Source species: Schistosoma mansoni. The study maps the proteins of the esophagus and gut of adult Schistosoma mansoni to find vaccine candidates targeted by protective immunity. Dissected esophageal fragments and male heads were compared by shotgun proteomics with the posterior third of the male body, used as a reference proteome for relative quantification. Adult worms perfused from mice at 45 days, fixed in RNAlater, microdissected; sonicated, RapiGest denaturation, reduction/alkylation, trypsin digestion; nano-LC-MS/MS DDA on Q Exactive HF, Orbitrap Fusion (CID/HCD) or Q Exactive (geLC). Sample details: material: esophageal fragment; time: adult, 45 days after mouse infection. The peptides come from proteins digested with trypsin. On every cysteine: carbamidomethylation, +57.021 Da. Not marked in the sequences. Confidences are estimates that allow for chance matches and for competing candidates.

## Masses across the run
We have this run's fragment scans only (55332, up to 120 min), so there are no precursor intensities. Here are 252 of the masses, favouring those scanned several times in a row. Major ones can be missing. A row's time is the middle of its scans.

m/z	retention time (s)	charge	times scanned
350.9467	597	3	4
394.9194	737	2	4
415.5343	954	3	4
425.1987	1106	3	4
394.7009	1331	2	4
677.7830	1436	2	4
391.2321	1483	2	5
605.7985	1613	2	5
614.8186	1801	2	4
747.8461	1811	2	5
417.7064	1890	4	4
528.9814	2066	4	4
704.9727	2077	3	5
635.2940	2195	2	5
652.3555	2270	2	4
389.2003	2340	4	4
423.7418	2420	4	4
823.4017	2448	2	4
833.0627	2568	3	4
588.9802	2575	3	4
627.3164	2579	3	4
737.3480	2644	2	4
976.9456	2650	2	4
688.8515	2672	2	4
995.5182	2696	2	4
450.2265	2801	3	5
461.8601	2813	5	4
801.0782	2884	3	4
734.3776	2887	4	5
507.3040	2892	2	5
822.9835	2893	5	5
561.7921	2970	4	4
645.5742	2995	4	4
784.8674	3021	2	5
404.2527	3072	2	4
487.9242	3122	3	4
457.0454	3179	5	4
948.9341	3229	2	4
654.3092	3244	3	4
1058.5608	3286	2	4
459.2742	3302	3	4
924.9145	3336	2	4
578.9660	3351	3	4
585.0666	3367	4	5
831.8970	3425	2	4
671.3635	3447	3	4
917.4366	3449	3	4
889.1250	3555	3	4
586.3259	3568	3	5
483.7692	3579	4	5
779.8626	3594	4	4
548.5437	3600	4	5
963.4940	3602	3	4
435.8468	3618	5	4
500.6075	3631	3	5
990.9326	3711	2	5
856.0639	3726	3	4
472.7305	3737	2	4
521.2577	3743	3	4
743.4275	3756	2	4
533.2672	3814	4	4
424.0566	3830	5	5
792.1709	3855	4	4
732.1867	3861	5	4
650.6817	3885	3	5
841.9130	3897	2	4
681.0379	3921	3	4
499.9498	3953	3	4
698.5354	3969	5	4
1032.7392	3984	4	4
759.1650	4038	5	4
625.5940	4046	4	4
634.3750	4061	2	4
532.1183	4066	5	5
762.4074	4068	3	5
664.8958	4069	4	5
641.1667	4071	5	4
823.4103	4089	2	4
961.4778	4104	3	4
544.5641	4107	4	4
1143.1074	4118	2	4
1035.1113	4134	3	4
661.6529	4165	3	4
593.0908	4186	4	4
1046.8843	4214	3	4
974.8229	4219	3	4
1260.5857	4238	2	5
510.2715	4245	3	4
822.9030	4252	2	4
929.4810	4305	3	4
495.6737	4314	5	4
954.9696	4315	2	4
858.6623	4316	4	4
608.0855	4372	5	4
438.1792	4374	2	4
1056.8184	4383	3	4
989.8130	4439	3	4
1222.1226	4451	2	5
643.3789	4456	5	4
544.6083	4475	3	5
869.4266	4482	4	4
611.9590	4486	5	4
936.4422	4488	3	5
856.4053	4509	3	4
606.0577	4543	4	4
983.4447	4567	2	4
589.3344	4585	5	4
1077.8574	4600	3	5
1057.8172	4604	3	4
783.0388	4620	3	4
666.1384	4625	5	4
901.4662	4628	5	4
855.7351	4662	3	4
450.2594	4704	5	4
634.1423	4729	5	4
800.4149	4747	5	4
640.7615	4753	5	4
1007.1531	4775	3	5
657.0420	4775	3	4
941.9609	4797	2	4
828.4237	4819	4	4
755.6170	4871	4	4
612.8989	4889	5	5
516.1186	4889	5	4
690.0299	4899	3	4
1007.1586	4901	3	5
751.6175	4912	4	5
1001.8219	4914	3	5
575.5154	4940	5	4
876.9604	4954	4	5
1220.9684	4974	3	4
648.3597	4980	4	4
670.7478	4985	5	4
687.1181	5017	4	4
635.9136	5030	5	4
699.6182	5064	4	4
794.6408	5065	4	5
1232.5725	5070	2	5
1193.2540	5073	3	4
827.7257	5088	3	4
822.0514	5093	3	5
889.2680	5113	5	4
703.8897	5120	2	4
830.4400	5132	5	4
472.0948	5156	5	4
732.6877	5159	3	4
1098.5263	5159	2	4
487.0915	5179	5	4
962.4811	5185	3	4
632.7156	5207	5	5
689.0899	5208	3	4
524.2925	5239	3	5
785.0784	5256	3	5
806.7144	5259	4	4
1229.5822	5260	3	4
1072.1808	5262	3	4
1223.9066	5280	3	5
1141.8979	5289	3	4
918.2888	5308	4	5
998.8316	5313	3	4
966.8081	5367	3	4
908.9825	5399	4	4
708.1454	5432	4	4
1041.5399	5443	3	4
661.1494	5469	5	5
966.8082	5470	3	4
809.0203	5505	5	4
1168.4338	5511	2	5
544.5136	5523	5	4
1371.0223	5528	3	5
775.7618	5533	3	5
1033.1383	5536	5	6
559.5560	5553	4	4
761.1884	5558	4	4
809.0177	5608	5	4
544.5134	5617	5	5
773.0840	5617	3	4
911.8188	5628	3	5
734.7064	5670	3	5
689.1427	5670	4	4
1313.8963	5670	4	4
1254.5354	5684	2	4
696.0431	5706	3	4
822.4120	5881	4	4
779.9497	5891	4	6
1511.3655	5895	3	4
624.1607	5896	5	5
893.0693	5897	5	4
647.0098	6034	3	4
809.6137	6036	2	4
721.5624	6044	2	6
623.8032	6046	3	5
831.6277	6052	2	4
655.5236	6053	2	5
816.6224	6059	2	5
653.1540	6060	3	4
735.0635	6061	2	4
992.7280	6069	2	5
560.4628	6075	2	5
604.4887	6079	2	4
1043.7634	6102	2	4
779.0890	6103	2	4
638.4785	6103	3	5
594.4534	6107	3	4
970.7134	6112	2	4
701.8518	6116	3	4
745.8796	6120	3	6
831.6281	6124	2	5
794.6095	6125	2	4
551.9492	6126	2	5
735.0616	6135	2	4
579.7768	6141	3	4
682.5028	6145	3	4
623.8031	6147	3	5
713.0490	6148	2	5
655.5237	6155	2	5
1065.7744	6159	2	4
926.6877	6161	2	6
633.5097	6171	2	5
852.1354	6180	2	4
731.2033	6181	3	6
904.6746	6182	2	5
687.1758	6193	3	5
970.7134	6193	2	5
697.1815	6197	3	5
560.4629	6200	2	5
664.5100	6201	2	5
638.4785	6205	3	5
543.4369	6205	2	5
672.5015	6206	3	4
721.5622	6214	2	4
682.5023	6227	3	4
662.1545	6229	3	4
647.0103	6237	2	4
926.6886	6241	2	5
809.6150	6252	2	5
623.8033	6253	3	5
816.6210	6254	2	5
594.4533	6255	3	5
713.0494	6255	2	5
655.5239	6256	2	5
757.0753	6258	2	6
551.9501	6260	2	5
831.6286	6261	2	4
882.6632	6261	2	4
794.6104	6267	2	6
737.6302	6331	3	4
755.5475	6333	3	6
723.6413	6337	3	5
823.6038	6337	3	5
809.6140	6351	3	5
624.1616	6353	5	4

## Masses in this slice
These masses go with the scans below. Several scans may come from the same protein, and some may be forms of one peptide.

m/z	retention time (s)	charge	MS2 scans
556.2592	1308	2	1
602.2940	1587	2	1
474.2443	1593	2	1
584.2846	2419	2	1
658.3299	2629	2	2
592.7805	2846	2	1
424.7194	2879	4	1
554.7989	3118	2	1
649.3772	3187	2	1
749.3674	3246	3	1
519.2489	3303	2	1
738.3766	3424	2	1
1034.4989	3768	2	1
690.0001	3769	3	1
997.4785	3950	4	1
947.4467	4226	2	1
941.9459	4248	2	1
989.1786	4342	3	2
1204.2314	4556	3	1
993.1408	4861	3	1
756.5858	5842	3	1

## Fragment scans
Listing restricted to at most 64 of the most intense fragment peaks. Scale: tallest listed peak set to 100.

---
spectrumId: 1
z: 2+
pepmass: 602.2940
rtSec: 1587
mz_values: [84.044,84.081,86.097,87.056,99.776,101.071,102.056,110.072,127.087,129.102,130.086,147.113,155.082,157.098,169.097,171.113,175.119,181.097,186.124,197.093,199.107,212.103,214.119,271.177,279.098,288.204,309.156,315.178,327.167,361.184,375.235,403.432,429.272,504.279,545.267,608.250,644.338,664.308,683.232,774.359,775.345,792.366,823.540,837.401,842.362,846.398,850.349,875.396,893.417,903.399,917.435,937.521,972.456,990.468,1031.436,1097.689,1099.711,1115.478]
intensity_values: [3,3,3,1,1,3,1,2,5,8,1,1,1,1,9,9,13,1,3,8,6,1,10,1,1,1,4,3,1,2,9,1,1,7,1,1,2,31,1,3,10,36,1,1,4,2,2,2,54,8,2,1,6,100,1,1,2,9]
Plausible peptides:
1) VNPTQCESLR, probability 99%
Peak labels: 175.119 is y1; 288.204 is y2; 375.235 is y3; 504.279 is y4; 664.308 is y5; 792.366 is y6; 893.417 is y7; 990.468 is y8; 214.119 is b2; 271.177 is y2-NH3; 774.359 is y6-H2O; 775.345 is y6-NH3; 972.456 is y8-H2O; 197.093 is b2-NH3; 186.124 is a2; 171.113 is PT-CO internal; 181.097 is PT-H2O internal; 199.107 is PT internal; 212.103 is NP internal; 309.156 is PTQ-H2O internal; 327.167 is PTQ internal; 84.044 is imm. E-H2O; 86.097 is imm. L/I; 87.056 is imm. N; 101.071 is imm. Q; 102.056 is imm. E

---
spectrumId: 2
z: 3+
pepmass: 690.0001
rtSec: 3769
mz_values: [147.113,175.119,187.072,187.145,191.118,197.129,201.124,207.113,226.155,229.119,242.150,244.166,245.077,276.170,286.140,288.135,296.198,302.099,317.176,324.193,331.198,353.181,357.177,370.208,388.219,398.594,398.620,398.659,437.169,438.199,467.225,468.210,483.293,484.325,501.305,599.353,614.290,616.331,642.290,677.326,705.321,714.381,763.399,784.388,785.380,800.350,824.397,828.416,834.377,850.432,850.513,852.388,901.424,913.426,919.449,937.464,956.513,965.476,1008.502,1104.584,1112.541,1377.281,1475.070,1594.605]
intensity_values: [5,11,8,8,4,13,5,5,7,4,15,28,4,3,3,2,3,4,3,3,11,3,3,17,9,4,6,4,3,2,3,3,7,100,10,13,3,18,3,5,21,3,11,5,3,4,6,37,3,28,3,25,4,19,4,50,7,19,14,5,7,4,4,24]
Plausible peptides:
1) LQQLDEGEFASSFDLGSPK, probability 99%
Peak labels: 147.113 is y1; 244.166 is y2; 331.198 is y3; 388.219 is y4; 501.305 is y5; 616.331 is y6; 763.399 is y7; 850.432 is y8; 937.464 is y9; 1008.502 is y10; 242.150 is b2; 370.208 is b3; 483.293 is b4; 784.388 is b7; 913.426 is b8; 226.155 is y2-H2O; 919.449 is y9-H2O; 353.181 is b3-NH3; 286.140 is DLG internal; 302.099 is DEG internal; 357.177 is QLD internal; 437.169 is SSFD internal

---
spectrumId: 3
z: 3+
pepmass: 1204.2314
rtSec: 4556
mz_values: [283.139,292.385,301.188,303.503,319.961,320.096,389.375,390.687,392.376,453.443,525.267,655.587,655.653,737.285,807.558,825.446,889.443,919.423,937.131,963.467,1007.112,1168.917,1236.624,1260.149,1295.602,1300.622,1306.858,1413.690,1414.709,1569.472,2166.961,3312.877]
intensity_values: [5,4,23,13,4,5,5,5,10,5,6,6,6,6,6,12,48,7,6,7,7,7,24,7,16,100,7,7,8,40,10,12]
Plausible peptides:
1) LSNDFCLLSSGPNCGLSEFVLPANEPGSSIM[+15.9949]PGK, probability 60%
Peak labels: 301.188 is y3; 889.443 is y9; 1300.622 is y13; 1413.690 is y14; 737.285 is b6; 963.467 is b8; 825.446 is y9-CH4SO; 1236.624 is y13-CH4SO; 283.139 is PAN internal

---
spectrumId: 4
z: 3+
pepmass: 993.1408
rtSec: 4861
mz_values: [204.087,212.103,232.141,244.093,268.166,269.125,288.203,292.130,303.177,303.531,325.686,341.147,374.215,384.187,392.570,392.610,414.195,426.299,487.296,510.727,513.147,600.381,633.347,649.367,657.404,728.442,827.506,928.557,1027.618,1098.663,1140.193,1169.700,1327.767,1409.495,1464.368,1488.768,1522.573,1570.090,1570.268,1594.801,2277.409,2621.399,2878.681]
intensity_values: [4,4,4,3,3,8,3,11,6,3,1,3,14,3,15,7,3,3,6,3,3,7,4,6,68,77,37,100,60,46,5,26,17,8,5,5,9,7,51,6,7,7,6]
Plausible peptides:
1) YQDSYCTFNDDIQGTAAVTVAGLLAAGR, probability 99%
Peak labels: 232.141 is y2; 303.177 is y3; 374.215 is y4; 487.296 is y5; 600.381 is y6; 657.404 is y7; 728.442 is y8; 827.506 is y9; 928.557 is y10; 1027.618 is y11; 1098.663 is y12; 1169.700 is y13; 1327.767 is y15; 292.130 is b2; 1409.495 is b11; 1522.573 is b12; 244.093 is QD internal; 414.195 is DIQG internal

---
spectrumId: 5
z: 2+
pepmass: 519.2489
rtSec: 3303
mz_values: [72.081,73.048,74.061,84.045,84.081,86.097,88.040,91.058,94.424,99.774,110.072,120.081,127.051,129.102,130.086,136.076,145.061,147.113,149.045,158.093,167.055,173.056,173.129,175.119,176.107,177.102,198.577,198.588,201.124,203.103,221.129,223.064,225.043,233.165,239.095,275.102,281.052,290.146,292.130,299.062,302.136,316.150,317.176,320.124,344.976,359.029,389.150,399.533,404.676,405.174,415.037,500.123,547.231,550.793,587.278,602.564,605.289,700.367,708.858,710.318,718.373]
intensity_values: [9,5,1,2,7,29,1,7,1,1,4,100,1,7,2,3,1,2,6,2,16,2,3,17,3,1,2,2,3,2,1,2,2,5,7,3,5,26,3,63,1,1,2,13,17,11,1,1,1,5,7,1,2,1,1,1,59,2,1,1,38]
Plausible peptides:
1) DGFLSLDDR, probability 99%
Peak labels: 175.119 is y1; 290.146 is y2; 405.174 is y3; 605.289 is y5; 718.373 is y6; 173.056 is b2; 320.124 is b3; 158.093 is y1-NH3; 587.278 is y5-H2O; 700.367 is y6-H2O; 88.040 is a1; 145.061 is a2; 292.130 is a3; 173.129 is LS-CO internal; 201.124 is LS internal; 316.150 is SLD internal; 86.097 is imm. L/I; 120.081 is imm. F

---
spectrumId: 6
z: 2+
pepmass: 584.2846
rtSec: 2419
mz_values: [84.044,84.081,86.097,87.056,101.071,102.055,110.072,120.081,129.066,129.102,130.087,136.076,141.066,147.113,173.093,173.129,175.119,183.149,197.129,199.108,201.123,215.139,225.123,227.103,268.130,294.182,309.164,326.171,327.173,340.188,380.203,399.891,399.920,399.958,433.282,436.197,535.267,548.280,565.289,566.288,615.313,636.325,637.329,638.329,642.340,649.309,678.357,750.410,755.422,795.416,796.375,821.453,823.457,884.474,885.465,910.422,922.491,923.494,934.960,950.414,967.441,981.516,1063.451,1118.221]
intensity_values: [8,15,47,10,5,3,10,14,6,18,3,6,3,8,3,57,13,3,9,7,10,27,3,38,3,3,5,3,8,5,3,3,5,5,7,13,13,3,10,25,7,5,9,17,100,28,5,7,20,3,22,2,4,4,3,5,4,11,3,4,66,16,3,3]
Plausible peptides:
1) SLGNFNVCTR, probability 99%
Peak labels: 175.119 is y1; 436.197 is y3; 535.267 is y4; 649.309 is y5; 796.375 is y6; 910.422 is y7; 967.441 is y8; 201.123 is b2; 950.414 is y8-NH3; 173.129 is a2; 86.097 is imm. L/I; 87.056 is imm. N; 120.081 is imm. F

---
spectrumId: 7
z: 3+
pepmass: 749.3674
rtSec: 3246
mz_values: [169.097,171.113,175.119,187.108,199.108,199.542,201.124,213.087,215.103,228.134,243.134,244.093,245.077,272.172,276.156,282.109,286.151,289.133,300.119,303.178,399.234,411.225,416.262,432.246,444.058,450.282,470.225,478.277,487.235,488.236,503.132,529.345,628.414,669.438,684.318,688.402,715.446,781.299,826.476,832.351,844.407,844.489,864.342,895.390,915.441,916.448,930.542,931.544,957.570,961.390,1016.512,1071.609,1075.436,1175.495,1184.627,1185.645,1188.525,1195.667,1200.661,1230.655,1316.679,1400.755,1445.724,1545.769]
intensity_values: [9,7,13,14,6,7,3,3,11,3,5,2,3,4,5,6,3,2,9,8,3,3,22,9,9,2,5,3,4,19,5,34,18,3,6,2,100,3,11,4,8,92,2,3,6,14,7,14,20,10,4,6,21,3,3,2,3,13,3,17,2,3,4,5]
Plausible peptides:
1) VDPTCKTEDENLESVLLQR, probability 90%
Peak labels: 175.119 is y1; 303.178 is y2; 416.262 is y3; 529.345 is y4; 628.414 is y5; 715.446 is y6; 844.489 is y7; 957.570 is y8; 1071.609 is y9; 1200.661 is y10; 1545.769 is y13; 1016.512 is y17^2; 215.103 is b2; 1175.495 is b10; 286.151 is y2-NH3; 399.234 is y3-NH3; 826.476 is y7-H2O; 187.108 is a2; 171.113 is PT-CO internal; 199.108 is PT internal; 213.087 is DP internal; 243.134 is LE internal; 244.093 is EN internal; 245.077 is ED internal; 289.133 is CK internal; 487.235 is PTCK internal
Probable second peptide in the scan: LNLHPLLEPSDVAVEQPDEK, charge 3, m/z 748.39; its peaks: 228.134 is b2; 276.156 is y2; 478.277 is b4; 488.236 is y4; 844.407 is y7; 915.441 is y8; 930.542 is b8

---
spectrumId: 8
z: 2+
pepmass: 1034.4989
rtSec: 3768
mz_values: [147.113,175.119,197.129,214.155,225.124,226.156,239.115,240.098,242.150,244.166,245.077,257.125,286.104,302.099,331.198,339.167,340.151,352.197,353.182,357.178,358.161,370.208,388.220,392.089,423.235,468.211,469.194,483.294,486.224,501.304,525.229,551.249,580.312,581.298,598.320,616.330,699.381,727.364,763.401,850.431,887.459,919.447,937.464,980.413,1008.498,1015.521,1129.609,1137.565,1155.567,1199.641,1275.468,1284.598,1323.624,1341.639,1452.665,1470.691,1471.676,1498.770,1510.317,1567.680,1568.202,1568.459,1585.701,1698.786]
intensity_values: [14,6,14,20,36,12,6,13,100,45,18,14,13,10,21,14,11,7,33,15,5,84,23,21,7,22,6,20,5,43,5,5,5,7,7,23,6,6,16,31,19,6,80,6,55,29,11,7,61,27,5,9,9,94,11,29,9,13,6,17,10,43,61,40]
Same neutral mass as scan 2, at another charge and at about the same time. Recurring here: that scan's y3, y4, y5, y6, y7, y8, y9 and y10.
Plausible peptides:
1) LQQLDEGEFASSFDLGSPK, probability 99%
Peak labels: 147.113 is y1; 244.166 is y2; 331.198 is y3; 388.220 is y4; 501.304 is y5; 616.330 is y6; 763.401 is y7; 850.431 is y8; 937.464 is y9; 1008.498 is y10; 1155.567 is y11; 1341.639 is y13; 1585.701 is y15; 1698.786 is y16; 242.150 is b2; 370.208 is b3; 483.294 is b4; 598.320 is b5; 727.364 is b6; 1452.665 is b13; 1567.680 is b14; 226.156 is y2-H2O; 919.447 is y9-H2O; 1137.565 is y11-H2O; 1323.624 is y13-H2O; 225.124 is b2-NH3; 352.197 is b3-H2O; 353.182 is b3-NH3; 580.312 is b5-H2O; 581.298 is b5-NH3; 214.155 is a2; 245.077 is DE internal; 257.125 is QQ internal; 302.099 is DEG internal; 340.151 is LDE-H2O internal; 357.178 is QLD internal; 358.161 is LDE internal

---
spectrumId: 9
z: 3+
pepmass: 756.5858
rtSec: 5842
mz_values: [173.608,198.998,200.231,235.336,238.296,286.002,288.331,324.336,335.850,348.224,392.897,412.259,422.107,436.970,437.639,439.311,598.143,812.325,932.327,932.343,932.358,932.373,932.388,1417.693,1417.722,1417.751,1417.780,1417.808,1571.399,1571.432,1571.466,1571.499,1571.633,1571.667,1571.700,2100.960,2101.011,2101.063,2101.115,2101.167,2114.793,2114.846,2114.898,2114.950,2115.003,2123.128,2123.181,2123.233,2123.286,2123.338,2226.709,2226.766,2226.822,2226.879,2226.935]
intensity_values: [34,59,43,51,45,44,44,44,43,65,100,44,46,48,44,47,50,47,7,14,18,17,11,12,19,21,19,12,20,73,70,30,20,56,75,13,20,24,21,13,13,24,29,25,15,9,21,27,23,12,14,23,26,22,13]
Plausible peptides: unknown

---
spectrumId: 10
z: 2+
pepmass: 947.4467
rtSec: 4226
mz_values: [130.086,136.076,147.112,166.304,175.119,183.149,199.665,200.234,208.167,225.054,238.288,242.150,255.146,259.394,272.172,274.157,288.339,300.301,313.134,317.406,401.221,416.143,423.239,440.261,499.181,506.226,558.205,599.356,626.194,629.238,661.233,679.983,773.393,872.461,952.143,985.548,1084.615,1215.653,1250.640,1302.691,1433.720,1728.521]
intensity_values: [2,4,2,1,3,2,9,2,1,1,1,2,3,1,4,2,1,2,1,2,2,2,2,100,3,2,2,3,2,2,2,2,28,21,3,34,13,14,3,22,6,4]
Plausible peptides:
1) GSSDNMSMVLVAFDPAPR, probability 99%
Peak labels: 175.119 is y1; 272.172 is y2; 440.261 is y4; 773.393 is y7; 872.461 is y8; 985.548 is y9; 1084.615 is y10; 1215.653 is y11; 1302.691 is y12; 1433.720 is y13; 255.146 is y2-NH3; 423.239 is y4-NH3; 661.233 is b7-H2O

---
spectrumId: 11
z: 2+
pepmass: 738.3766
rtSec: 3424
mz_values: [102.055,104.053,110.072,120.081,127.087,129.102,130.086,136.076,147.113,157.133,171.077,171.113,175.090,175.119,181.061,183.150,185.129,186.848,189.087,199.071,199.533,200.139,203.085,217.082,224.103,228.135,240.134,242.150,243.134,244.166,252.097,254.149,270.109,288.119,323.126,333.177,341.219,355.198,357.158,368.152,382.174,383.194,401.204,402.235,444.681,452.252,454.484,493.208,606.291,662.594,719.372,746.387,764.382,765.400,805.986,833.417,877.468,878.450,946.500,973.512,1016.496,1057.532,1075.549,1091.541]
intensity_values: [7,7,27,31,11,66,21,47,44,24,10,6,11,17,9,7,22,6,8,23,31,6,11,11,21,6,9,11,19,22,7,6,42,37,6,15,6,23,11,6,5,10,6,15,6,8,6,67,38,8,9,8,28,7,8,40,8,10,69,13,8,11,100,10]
Plausible peptides:
1) ESAIELNLLCGEK, probability 99%
Peak labels: 147.113 is y1; 333.177 is y3; 493.208 is y4; 606.291 is y5; 719.372 is y6; 833.417 is y7; 946.500 is y8; 1075.549 is y9; 217.082 is b2; 288.119 is b3; 401.204 is b4; 129.102 is y1-H2O; 130.086 is y1-NH3; 1057.532 is y9-H2O; 199.071 is b2-H2O; 270.109 is b3-H2O; 383.194 is b4-H2O; 102.055 is a1; 189.087 is a2; 157.133 is AI-CO internal; 185.129 is AI internal; 200.139 is LN-CO internal; 228.135 is LN internal; 243.134 is IE internal; 341.219 is LNL internal

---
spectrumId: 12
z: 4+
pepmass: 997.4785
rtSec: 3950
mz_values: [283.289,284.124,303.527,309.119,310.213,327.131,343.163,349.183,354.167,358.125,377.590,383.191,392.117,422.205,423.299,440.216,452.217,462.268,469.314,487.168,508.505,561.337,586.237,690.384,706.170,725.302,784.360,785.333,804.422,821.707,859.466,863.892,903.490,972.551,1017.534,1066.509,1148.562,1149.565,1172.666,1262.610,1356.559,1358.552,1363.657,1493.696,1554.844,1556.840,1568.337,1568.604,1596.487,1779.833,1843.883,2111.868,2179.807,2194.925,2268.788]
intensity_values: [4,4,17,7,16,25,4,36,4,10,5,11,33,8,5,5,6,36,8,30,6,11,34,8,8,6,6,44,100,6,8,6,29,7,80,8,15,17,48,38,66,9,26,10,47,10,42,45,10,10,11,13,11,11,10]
Plausible peptides:
1) EVYHGQHDNEFPLVIWQTGSGTQTNMNVNEVLSSR, probability 90%
Peak labels: 349.183 is y3; 462.268 is y4; 561.337 is y5; 690.384 is y6; 804.422 is y7; 903.490 is y8; 1017.534 is y9; 1148.562 is y10; 1262.610 is y11; 1363.657 is y12; 1356.559 is b11; 310.213 is PLV internal; 343.163 is VNE internal; 423.299 is PLVI internal; 1149.565 is y10+i

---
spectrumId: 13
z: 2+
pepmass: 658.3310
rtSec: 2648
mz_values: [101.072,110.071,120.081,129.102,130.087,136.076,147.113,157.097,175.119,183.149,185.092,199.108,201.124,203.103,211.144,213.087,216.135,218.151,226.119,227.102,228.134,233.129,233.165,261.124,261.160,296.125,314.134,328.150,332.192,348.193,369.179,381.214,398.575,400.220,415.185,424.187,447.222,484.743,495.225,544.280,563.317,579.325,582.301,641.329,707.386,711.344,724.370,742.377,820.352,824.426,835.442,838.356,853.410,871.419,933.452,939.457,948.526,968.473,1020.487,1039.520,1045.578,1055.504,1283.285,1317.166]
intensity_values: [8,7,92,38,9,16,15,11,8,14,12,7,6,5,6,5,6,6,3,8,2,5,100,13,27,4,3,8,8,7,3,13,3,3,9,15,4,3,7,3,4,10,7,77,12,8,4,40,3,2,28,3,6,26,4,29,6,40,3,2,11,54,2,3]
Plausible peptides:
1) FISPETPYYAK, probability 99%
Peak labels: 147.113 is y1; 218.151 is y2; 381.214 is y3; 544.280 is y4; 641.329 is y5; 742.377 is y6; 871.419 is y7; 968.473 is y8; 484.743 is y8^2; 1055.504 is y9; 261.160 is b2; 348.193 is b3; 129.102 is y1-H2O; 130.087 is y1-NH3; 201.124 is y2-NH3; 724.370 is y6-H2O; 853.410 is y7-H2O; 233.165 is a2; 157.097 is SP-CO internal; 185.092 is SP internal; 199.108 is TP internal; 227.102 is PE internal; 233.129 is PY-CO internal; 261.124 is PY internal; 296.125 is SPE-H2O internal; 314.134 is SPE internal; 328.150 is PET internal; 415.185 is SPET internal; 424.187 is PYY internal; 495.225 is PYYA internal; 120.081 is imm. F; 136.076 is imm. Y

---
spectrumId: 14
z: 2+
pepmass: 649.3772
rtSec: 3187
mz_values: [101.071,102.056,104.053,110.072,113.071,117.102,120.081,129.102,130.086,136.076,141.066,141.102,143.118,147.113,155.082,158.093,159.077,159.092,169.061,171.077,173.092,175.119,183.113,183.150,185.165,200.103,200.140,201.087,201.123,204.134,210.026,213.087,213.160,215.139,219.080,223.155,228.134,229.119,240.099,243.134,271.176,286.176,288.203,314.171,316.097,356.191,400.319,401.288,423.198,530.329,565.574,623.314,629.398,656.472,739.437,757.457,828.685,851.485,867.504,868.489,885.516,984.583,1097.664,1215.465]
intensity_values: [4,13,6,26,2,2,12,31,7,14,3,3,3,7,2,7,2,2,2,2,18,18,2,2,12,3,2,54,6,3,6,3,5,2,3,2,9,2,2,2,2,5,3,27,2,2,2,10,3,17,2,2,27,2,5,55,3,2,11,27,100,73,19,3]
Plausible peptides:
1) AEIVQQVELLR, probability 99%
Peak labels: 175.119 is y1; 288.203 is y2; 401.288 is y3; 530.329 is y4; 629.398 is y5; 757.457 is y6; 885.516 is y7; 984.583 is y8; 1097.664 is y9; 201.087 is b2; 314.171 is b3; 158.093 is y1-NH3; 271.176 is y2-NH3; 867.504 is y7-H2O; 868.489 is y7-NH3; 173.092 is a2; 286.176 is a3; 185.165 is IV-CO internal; 200.140 is VQ-CO internal; 201.123 is VE-CO internal; 213.160 is IV internal; 215.139 is EI-CO internal; 228.134 is VQ internal; 229.119 is VE internal; 243.134 is EI internal; 356.191 is VQQ internal; 101.071 is imm. Q; 102.056 is imm. E

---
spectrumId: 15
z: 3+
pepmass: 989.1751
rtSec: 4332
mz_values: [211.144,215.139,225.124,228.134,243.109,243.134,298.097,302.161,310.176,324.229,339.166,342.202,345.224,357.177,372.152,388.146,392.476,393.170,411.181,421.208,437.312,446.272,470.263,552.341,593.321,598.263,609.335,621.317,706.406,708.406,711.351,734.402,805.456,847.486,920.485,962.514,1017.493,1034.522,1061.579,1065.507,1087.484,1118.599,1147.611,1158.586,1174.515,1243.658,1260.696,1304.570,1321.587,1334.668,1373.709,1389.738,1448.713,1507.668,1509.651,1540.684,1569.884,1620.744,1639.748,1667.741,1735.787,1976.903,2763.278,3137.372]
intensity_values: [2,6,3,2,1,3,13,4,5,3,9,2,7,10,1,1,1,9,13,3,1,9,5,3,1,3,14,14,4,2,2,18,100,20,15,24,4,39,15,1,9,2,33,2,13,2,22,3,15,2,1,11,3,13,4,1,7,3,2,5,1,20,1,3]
Plausible peptides:
1) HCLPILLDVGTDNQELLNDPVYTGIR, probability 99%
Peak labels: 345.224 is y3; 446.272 is y4; 609.335 is y5; 708.406 is y6; 805.456 is y7; 920.485 is y8; 1034.522 is y9; 1147.611 is y10; 1260.696 is y11; 1389.738 is y12; 298.097 is b2; 411.181 is b3; 621.317 is b5; 734.402 is b6; 847.486 is b7; 962.514 is b8; 1061.579 is b9; 1118.599 is b10; 1334.668 is b12; 1448.713 is b13; 1017.493 is y9-NH3; 1243.658 is y11-NH3; 393.170 is b3-H2O; 593.321 is a5; 706.406 is a6; 211.144 is LP internal; 215.139 is EL-CO internal; 225.124 is EL-H2O internal; 228.134 is LN internal; 243.109 is NQ internal; 243.134 is EL internal; 324.229 is LPI internal; 342.202 is LLD internal; 372.152 is NQE internal; 388.146 is GTDN internal; 421.208 is VYTG internal; 437.312 is LPIL internal; 470.263 is ELLN internal; 552.341 is PILLD internal

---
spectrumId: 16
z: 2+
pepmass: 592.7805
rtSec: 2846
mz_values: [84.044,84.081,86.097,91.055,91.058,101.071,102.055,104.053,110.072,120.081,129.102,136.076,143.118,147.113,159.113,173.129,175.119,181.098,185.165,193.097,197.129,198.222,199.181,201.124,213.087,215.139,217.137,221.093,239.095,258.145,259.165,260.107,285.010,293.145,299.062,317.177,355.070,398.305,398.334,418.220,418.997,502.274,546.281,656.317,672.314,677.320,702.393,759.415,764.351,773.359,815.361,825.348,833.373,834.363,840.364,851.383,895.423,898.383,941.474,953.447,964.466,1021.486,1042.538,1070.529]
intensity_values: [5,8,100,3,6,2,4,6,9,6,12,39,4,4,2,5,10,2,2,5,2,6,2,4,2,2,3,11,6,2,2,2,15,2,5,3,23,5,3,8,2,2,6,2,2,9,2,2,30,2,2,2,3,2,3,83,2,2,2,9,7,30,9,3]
Plausible peptides:
1) YGISSMQGWR, probability 99%
Peak labels: 175.119 is y1; 418.220 is y3; 546.281 is y4; 677.320 is y5; 764.351 is y6; 851.383 is y7; 964.466 is y8; 1021.486 is y9; 221.093 is b2; 833.373 is y7-H2O; 834.363 is y7-NH3; 193.097 is a2; 173.129 is IS-CO internal; 201.124 is IS internal; 258.145 is GIS internal; 260.107 is MQ internal; 84.044 is imm. Q-NH3; 86.097 is imm. L/I; 101.071 is imm. Q; 104.053 is imm. M; 136.076 is imm. Y

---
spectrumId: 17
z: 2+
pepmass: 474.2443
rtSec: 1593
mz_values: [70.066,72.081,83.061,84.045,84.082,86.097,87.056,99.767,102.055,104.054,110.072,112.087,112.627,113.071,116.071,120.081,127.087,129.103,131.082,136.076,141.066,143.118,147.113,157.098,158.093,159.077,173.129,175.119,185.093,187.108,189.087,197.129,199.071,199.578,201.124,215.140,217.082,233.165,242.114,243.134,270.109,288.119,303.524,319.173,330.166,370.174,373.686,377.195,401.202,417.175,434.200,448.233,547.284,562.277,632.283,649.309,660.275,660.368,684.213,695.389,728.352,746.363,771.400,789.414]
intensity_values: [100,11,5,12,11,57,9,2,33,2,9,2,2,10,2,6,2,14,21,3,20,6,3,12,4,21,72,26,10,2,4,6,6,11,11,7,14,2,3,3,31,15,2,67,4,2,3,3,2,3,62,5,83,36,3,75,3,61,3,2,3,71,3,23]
Plausible peptides:
1) ASELIDGSR, probability 99%
Peak labels: 175.119 is y1; 319.173 is y3; 434.200 is y4; 547.284 is y5; 660.368 is y6; 789.414 is y7; 159.077 is b2; 288.119 is b3; 401.202 is b4; 158.093 is y1-NH3; 417.175 is y4-NH3; 771.400 is y7-H2O; 141.066 is b2-H2O; 270.109 is b3-H2O; 131.082 is a2; 189.087 is SE-CO internal; 199.071 is SE-H2O internal; 215.140 is EL-CO internal; 217.082 is SE internal; 243.134 is EL internal; 330.166 is SEL internal; 84.045 is imm. E-H2O; 86.097 is imm. L/I; 102.055 is imm. E; 112.087 is imm. R-NH3

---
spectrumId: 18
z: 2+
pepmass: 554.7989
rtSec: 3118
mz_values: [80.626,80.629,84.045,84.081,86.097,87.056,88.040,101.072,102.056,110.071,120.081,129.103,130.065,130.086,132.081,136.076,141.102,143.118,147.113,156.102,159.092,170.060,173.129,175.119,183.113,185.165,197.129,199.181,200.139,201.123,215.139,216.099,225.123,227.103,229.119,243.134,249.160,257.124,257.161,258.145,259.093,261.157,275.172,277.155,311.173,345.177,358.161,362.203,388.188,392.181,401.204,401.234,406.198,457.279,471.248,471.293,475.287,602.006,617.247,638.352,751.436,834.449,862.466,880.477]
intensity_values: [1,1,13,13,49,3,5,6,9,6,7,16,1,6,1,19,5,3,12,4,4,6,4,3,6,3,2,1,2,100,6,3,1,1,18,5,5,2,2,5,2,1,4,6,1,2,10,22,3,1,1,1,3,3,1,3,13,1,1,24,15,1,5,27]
Plausible peptides:
1) DIELYLSQK, probability 99%
Peak labels: 147.113 is y1; 275.172 is y2; 362.203 is y3; 475.287 is y4; 638.352 is y5; 751.436 is y6; 880.477 is y7; 229.119 is b2; 358.161 is b3; 471.248 is b4; 129.103 is y1-H2O; 130.086 is y1-NH3; 257.161 is y2-H2O; 258.145 is y2-NH3; 345.177 is y3-NH3; 457.279 is y4-H2O; 862.466 is y7-H2O; 88.040 is a1; 201.123 is a2; 215.139 is IE-CO internal; 216.099 is SQ internal; 225.123 is IE-H2O internal; 243.134 is IE internal; 249.160 is LY-CO internal; 277.155 is LY internal; 388.188 is ELY-H2O internal; 406.198 is ELY internal; 84.045 is imm. E-H2O; 84.081 is imm. K-NH3; 86.097 is imm. L/I; 101.072 is imm. Q; 102.056 is imm. E; 136.076 is imm. Y

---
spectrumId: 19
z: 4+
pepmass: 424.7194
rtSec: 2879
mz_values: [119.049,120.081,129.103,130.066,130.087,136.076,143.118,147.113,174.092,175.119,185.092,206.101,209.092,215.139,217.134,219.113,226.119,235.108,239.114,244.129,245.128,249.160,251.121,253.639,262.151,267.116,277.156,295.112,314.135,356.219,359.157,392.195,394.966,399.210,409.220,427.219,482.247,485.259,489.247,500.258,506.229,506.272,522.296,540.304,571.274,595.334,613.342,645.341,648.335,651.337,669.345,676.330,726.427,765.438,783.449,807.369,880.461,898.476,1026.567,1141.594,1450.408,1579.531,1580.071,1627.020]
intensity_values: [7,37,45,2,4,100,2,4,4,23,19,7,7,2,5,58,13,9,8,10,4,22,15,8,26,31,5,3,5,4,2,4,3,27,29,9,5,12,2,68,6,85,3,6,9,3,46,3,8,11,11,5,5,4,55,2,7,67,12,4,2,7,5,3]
Plausible peptides:
1) IYMFDKDGLLTHSR, probability 99%
Peak labels: 175.119 is y1; 262.151 is y2; 399.210 is y3; 500.258 is y4; 613.342 is y5; 726.427 is y6; 783.449 is y7; 898.476 is y8; 1026.567 is y9; 1141.594 is y10; 277.156 is b2; 245.128 is y2-NH3; 482.247 is y4-H2O; 595.334 is y5-H2O; 765.438 is y7-H2O; 880.461 is y8-H2O; 249.160 is a2; 215.139 is LT internal; 239.114 is TH internal; 244.129 is DK internal; 267.116 is YM-CO internal; 295.112 is YM internal; 359.157 is DKD internal; 120.081 is imm. F; 136.076 is imm. Y

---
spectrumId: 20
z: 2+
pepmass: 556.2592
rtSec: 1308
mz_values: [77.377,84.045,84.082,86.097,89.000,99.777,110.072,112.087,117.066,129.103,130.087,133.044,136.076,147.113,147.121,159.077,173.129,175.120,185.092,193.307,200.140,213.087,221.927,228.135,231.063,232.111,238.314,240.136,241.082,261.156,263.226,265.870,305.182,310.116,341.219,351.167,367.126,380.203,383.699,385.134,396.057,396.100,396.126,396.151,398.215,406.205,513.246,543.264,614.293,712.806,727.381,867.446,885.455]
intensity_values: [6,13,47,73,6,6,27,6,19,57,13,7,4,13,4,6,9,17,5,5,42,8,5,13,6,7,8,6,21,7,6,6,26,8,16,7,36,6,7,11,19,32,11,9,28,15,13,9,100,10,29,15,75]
Plausible peptides:
1) [-17.0265]-QEGSLTDHNK, probability 90%
Peak labels: 147.113 is y1; 261.156 is y2; 398.215 is y3; 513.246 is y4; 614.293 is y5; 727.381 is y6; 241.082 is b2; 385.134 is b4; 129.103 is y1-H2O; 130.087 is y1-NH3; 380.203 is y3-H2O; 367.126 is b4-H2O; 84.045 is a1; 213.087 is a2; 84.082 is imm. K-NH3; 86.097 is imm. L/I; 110.072 is imm. H

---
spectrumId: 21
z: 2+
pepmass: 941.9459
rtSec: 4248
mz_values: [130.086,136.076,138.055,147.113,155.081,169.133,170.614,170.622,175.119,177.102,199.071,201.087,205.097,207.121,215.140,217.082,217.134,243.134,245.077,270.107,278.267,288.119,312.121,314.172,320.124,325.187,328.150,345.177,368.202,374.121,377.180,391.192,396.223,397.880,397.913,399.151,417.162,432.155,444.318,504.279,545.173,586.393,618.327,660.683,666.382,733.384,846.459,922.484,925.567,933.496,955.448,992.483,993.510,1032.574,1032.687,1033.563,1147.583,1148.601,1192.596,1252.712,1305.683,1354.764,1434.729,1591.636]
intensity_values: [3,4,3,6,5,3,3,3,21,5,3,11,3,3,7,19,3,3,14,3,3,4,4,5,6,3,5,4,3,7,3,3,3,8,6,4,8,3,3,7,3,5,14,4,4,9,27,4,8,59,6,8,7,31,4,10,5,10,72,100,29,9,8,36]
Plausible peptides:
1) GFDEELCVSLTQLTDR, probability 99%
Peak labels: 175.119 is y1; 391.192 is y3; 504.279 is y4; 733.384 is y6; 846.459 is y7; 933.496 is y8; 1032.574 is y9; 1192.596 is y10; 1305.683 is y11; 1434.729 is y12; 205.097 is b2; 320.124 is b3; 177.102 is a2; 215.140 is LT internal; 243.134 is EL internal; 245.077 is DE internal; 374.121 is DEE internal
Probable second peptide in the scan: SEAELTPETPLEAALALK, charge 2, m/z 942.00; its peaks: 147.113 is y1; 217.082 is b2; 288.119 is b3; 417.162 is b4; 444.318 is y4; 586.393 is y6; 925.567 is y9; 1252.712 is y12

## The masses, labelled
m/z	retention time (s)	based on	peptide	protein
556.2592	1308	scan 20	[-17.0265]-QEGSLTDHNK	Malic enzyme (A0A3Q0KLC0)
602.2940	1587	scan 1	VNPTQCESLR	Smp_158240
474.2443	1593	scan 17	ASELIDGSR	Smp_158240
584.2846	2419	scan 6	SLGNFNVCTR	Smp_158240
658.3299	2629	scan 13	FISPETPYYAK	Eukaryotic translation initiation factor 3 subunit L (A0A5K4FC02)
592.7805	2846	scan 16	YGISSMQGWR	PPM-type phosphatase domain-containing protein (G4VC21)
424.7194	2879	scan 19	IYMFDKDGLLTHSR	Malic enzyme (A0A3Q0KLC0)
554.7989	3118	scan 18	DIELYLSQK	Malic enzyme (A0A3Q0KLC0)
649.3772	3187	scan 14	AEIVQQVELLR	Eukaryotic translation initiation factor 3 subunit L (A0A5K4FC02)
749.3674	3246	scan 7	VDPTCKTEDENLESVLLQR	PPM-type phosphatase domain-containing protein (G4VC21)
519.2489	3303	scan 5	DGFLSLDDR	PPM-type phosphatase domain-containing protein (G4VC21)
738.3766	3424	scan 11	ESAIELNLLCGEK	Smp_158240
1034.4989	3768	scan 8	LQQLDEGEFASSFDLGSPK	Eukaryotic translation initiation factor 3 subunit L (A0A5K4FC02)
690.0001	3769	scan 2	LQQLDEGEFASSFDLGSPK	Eukaryotic translation initiation factor 3 subunit L (A0A5K4FC02)
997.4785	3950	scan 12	EVYHGQHDNEFPLVIWQTGSGTQTNMNVNEVLSSR	Smp_158240
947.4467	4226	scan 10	GSSDNMSMVLVAFDPAPR	PPM-type phosphatase domain-containing protein (G4VC21)
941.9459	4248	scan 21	GFDEELCVSLTQLTDR	Smp_158240
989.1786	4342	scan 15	HCLPILLDVGTDNQELLNDPVYTGIR	Malic enzyme (A0A3Q0KLC0)
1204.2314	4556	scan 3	LSNDFCLLSSGPNCGLSEFVLPANEPGSSIM[+15.9949]PGK (uncertain)	Smp_158240, if the peptide is right
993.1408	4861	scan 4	YQDSYCTFNDDIQGTAAVTVAGLLAAGR	Malic enzyme (A0A3Q0KLC0)
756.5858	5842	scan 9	no label	-

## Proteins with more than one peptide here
- Scans 1, 6, 11, 12, 17 and 21: 6 peptides of Fumarate hydratase (Smp_158240, A0A3Q0KQY7). These scans cover residues 34-43, 86-129, 248-263, 347-356 and 459-471 of its 488 residues. Scan 3 may belong here too.
- Scans 2, 8, 13 and 14: 3 peptides of Eukaryotic translation initiation factor 3 subunit L (A0A5K4FC02). These scans cover residues 343-372 and 395-405 of its 539 residues.
- Scans 4, 15, 18, 19 and 20: 5 peptides of Malic enzyme (A0A3Q0KLC0). These scans cover residues 216-241, 288-315, 360-383 and 570-578 of its 603 residues.
- Scans 5, 7, 10 and 16: 4 peptides of PPM-type phosphatase domain-containing protein (G4VC21). These scans cover residues 24-33, 105-113 and 281-317 of its 378 residues.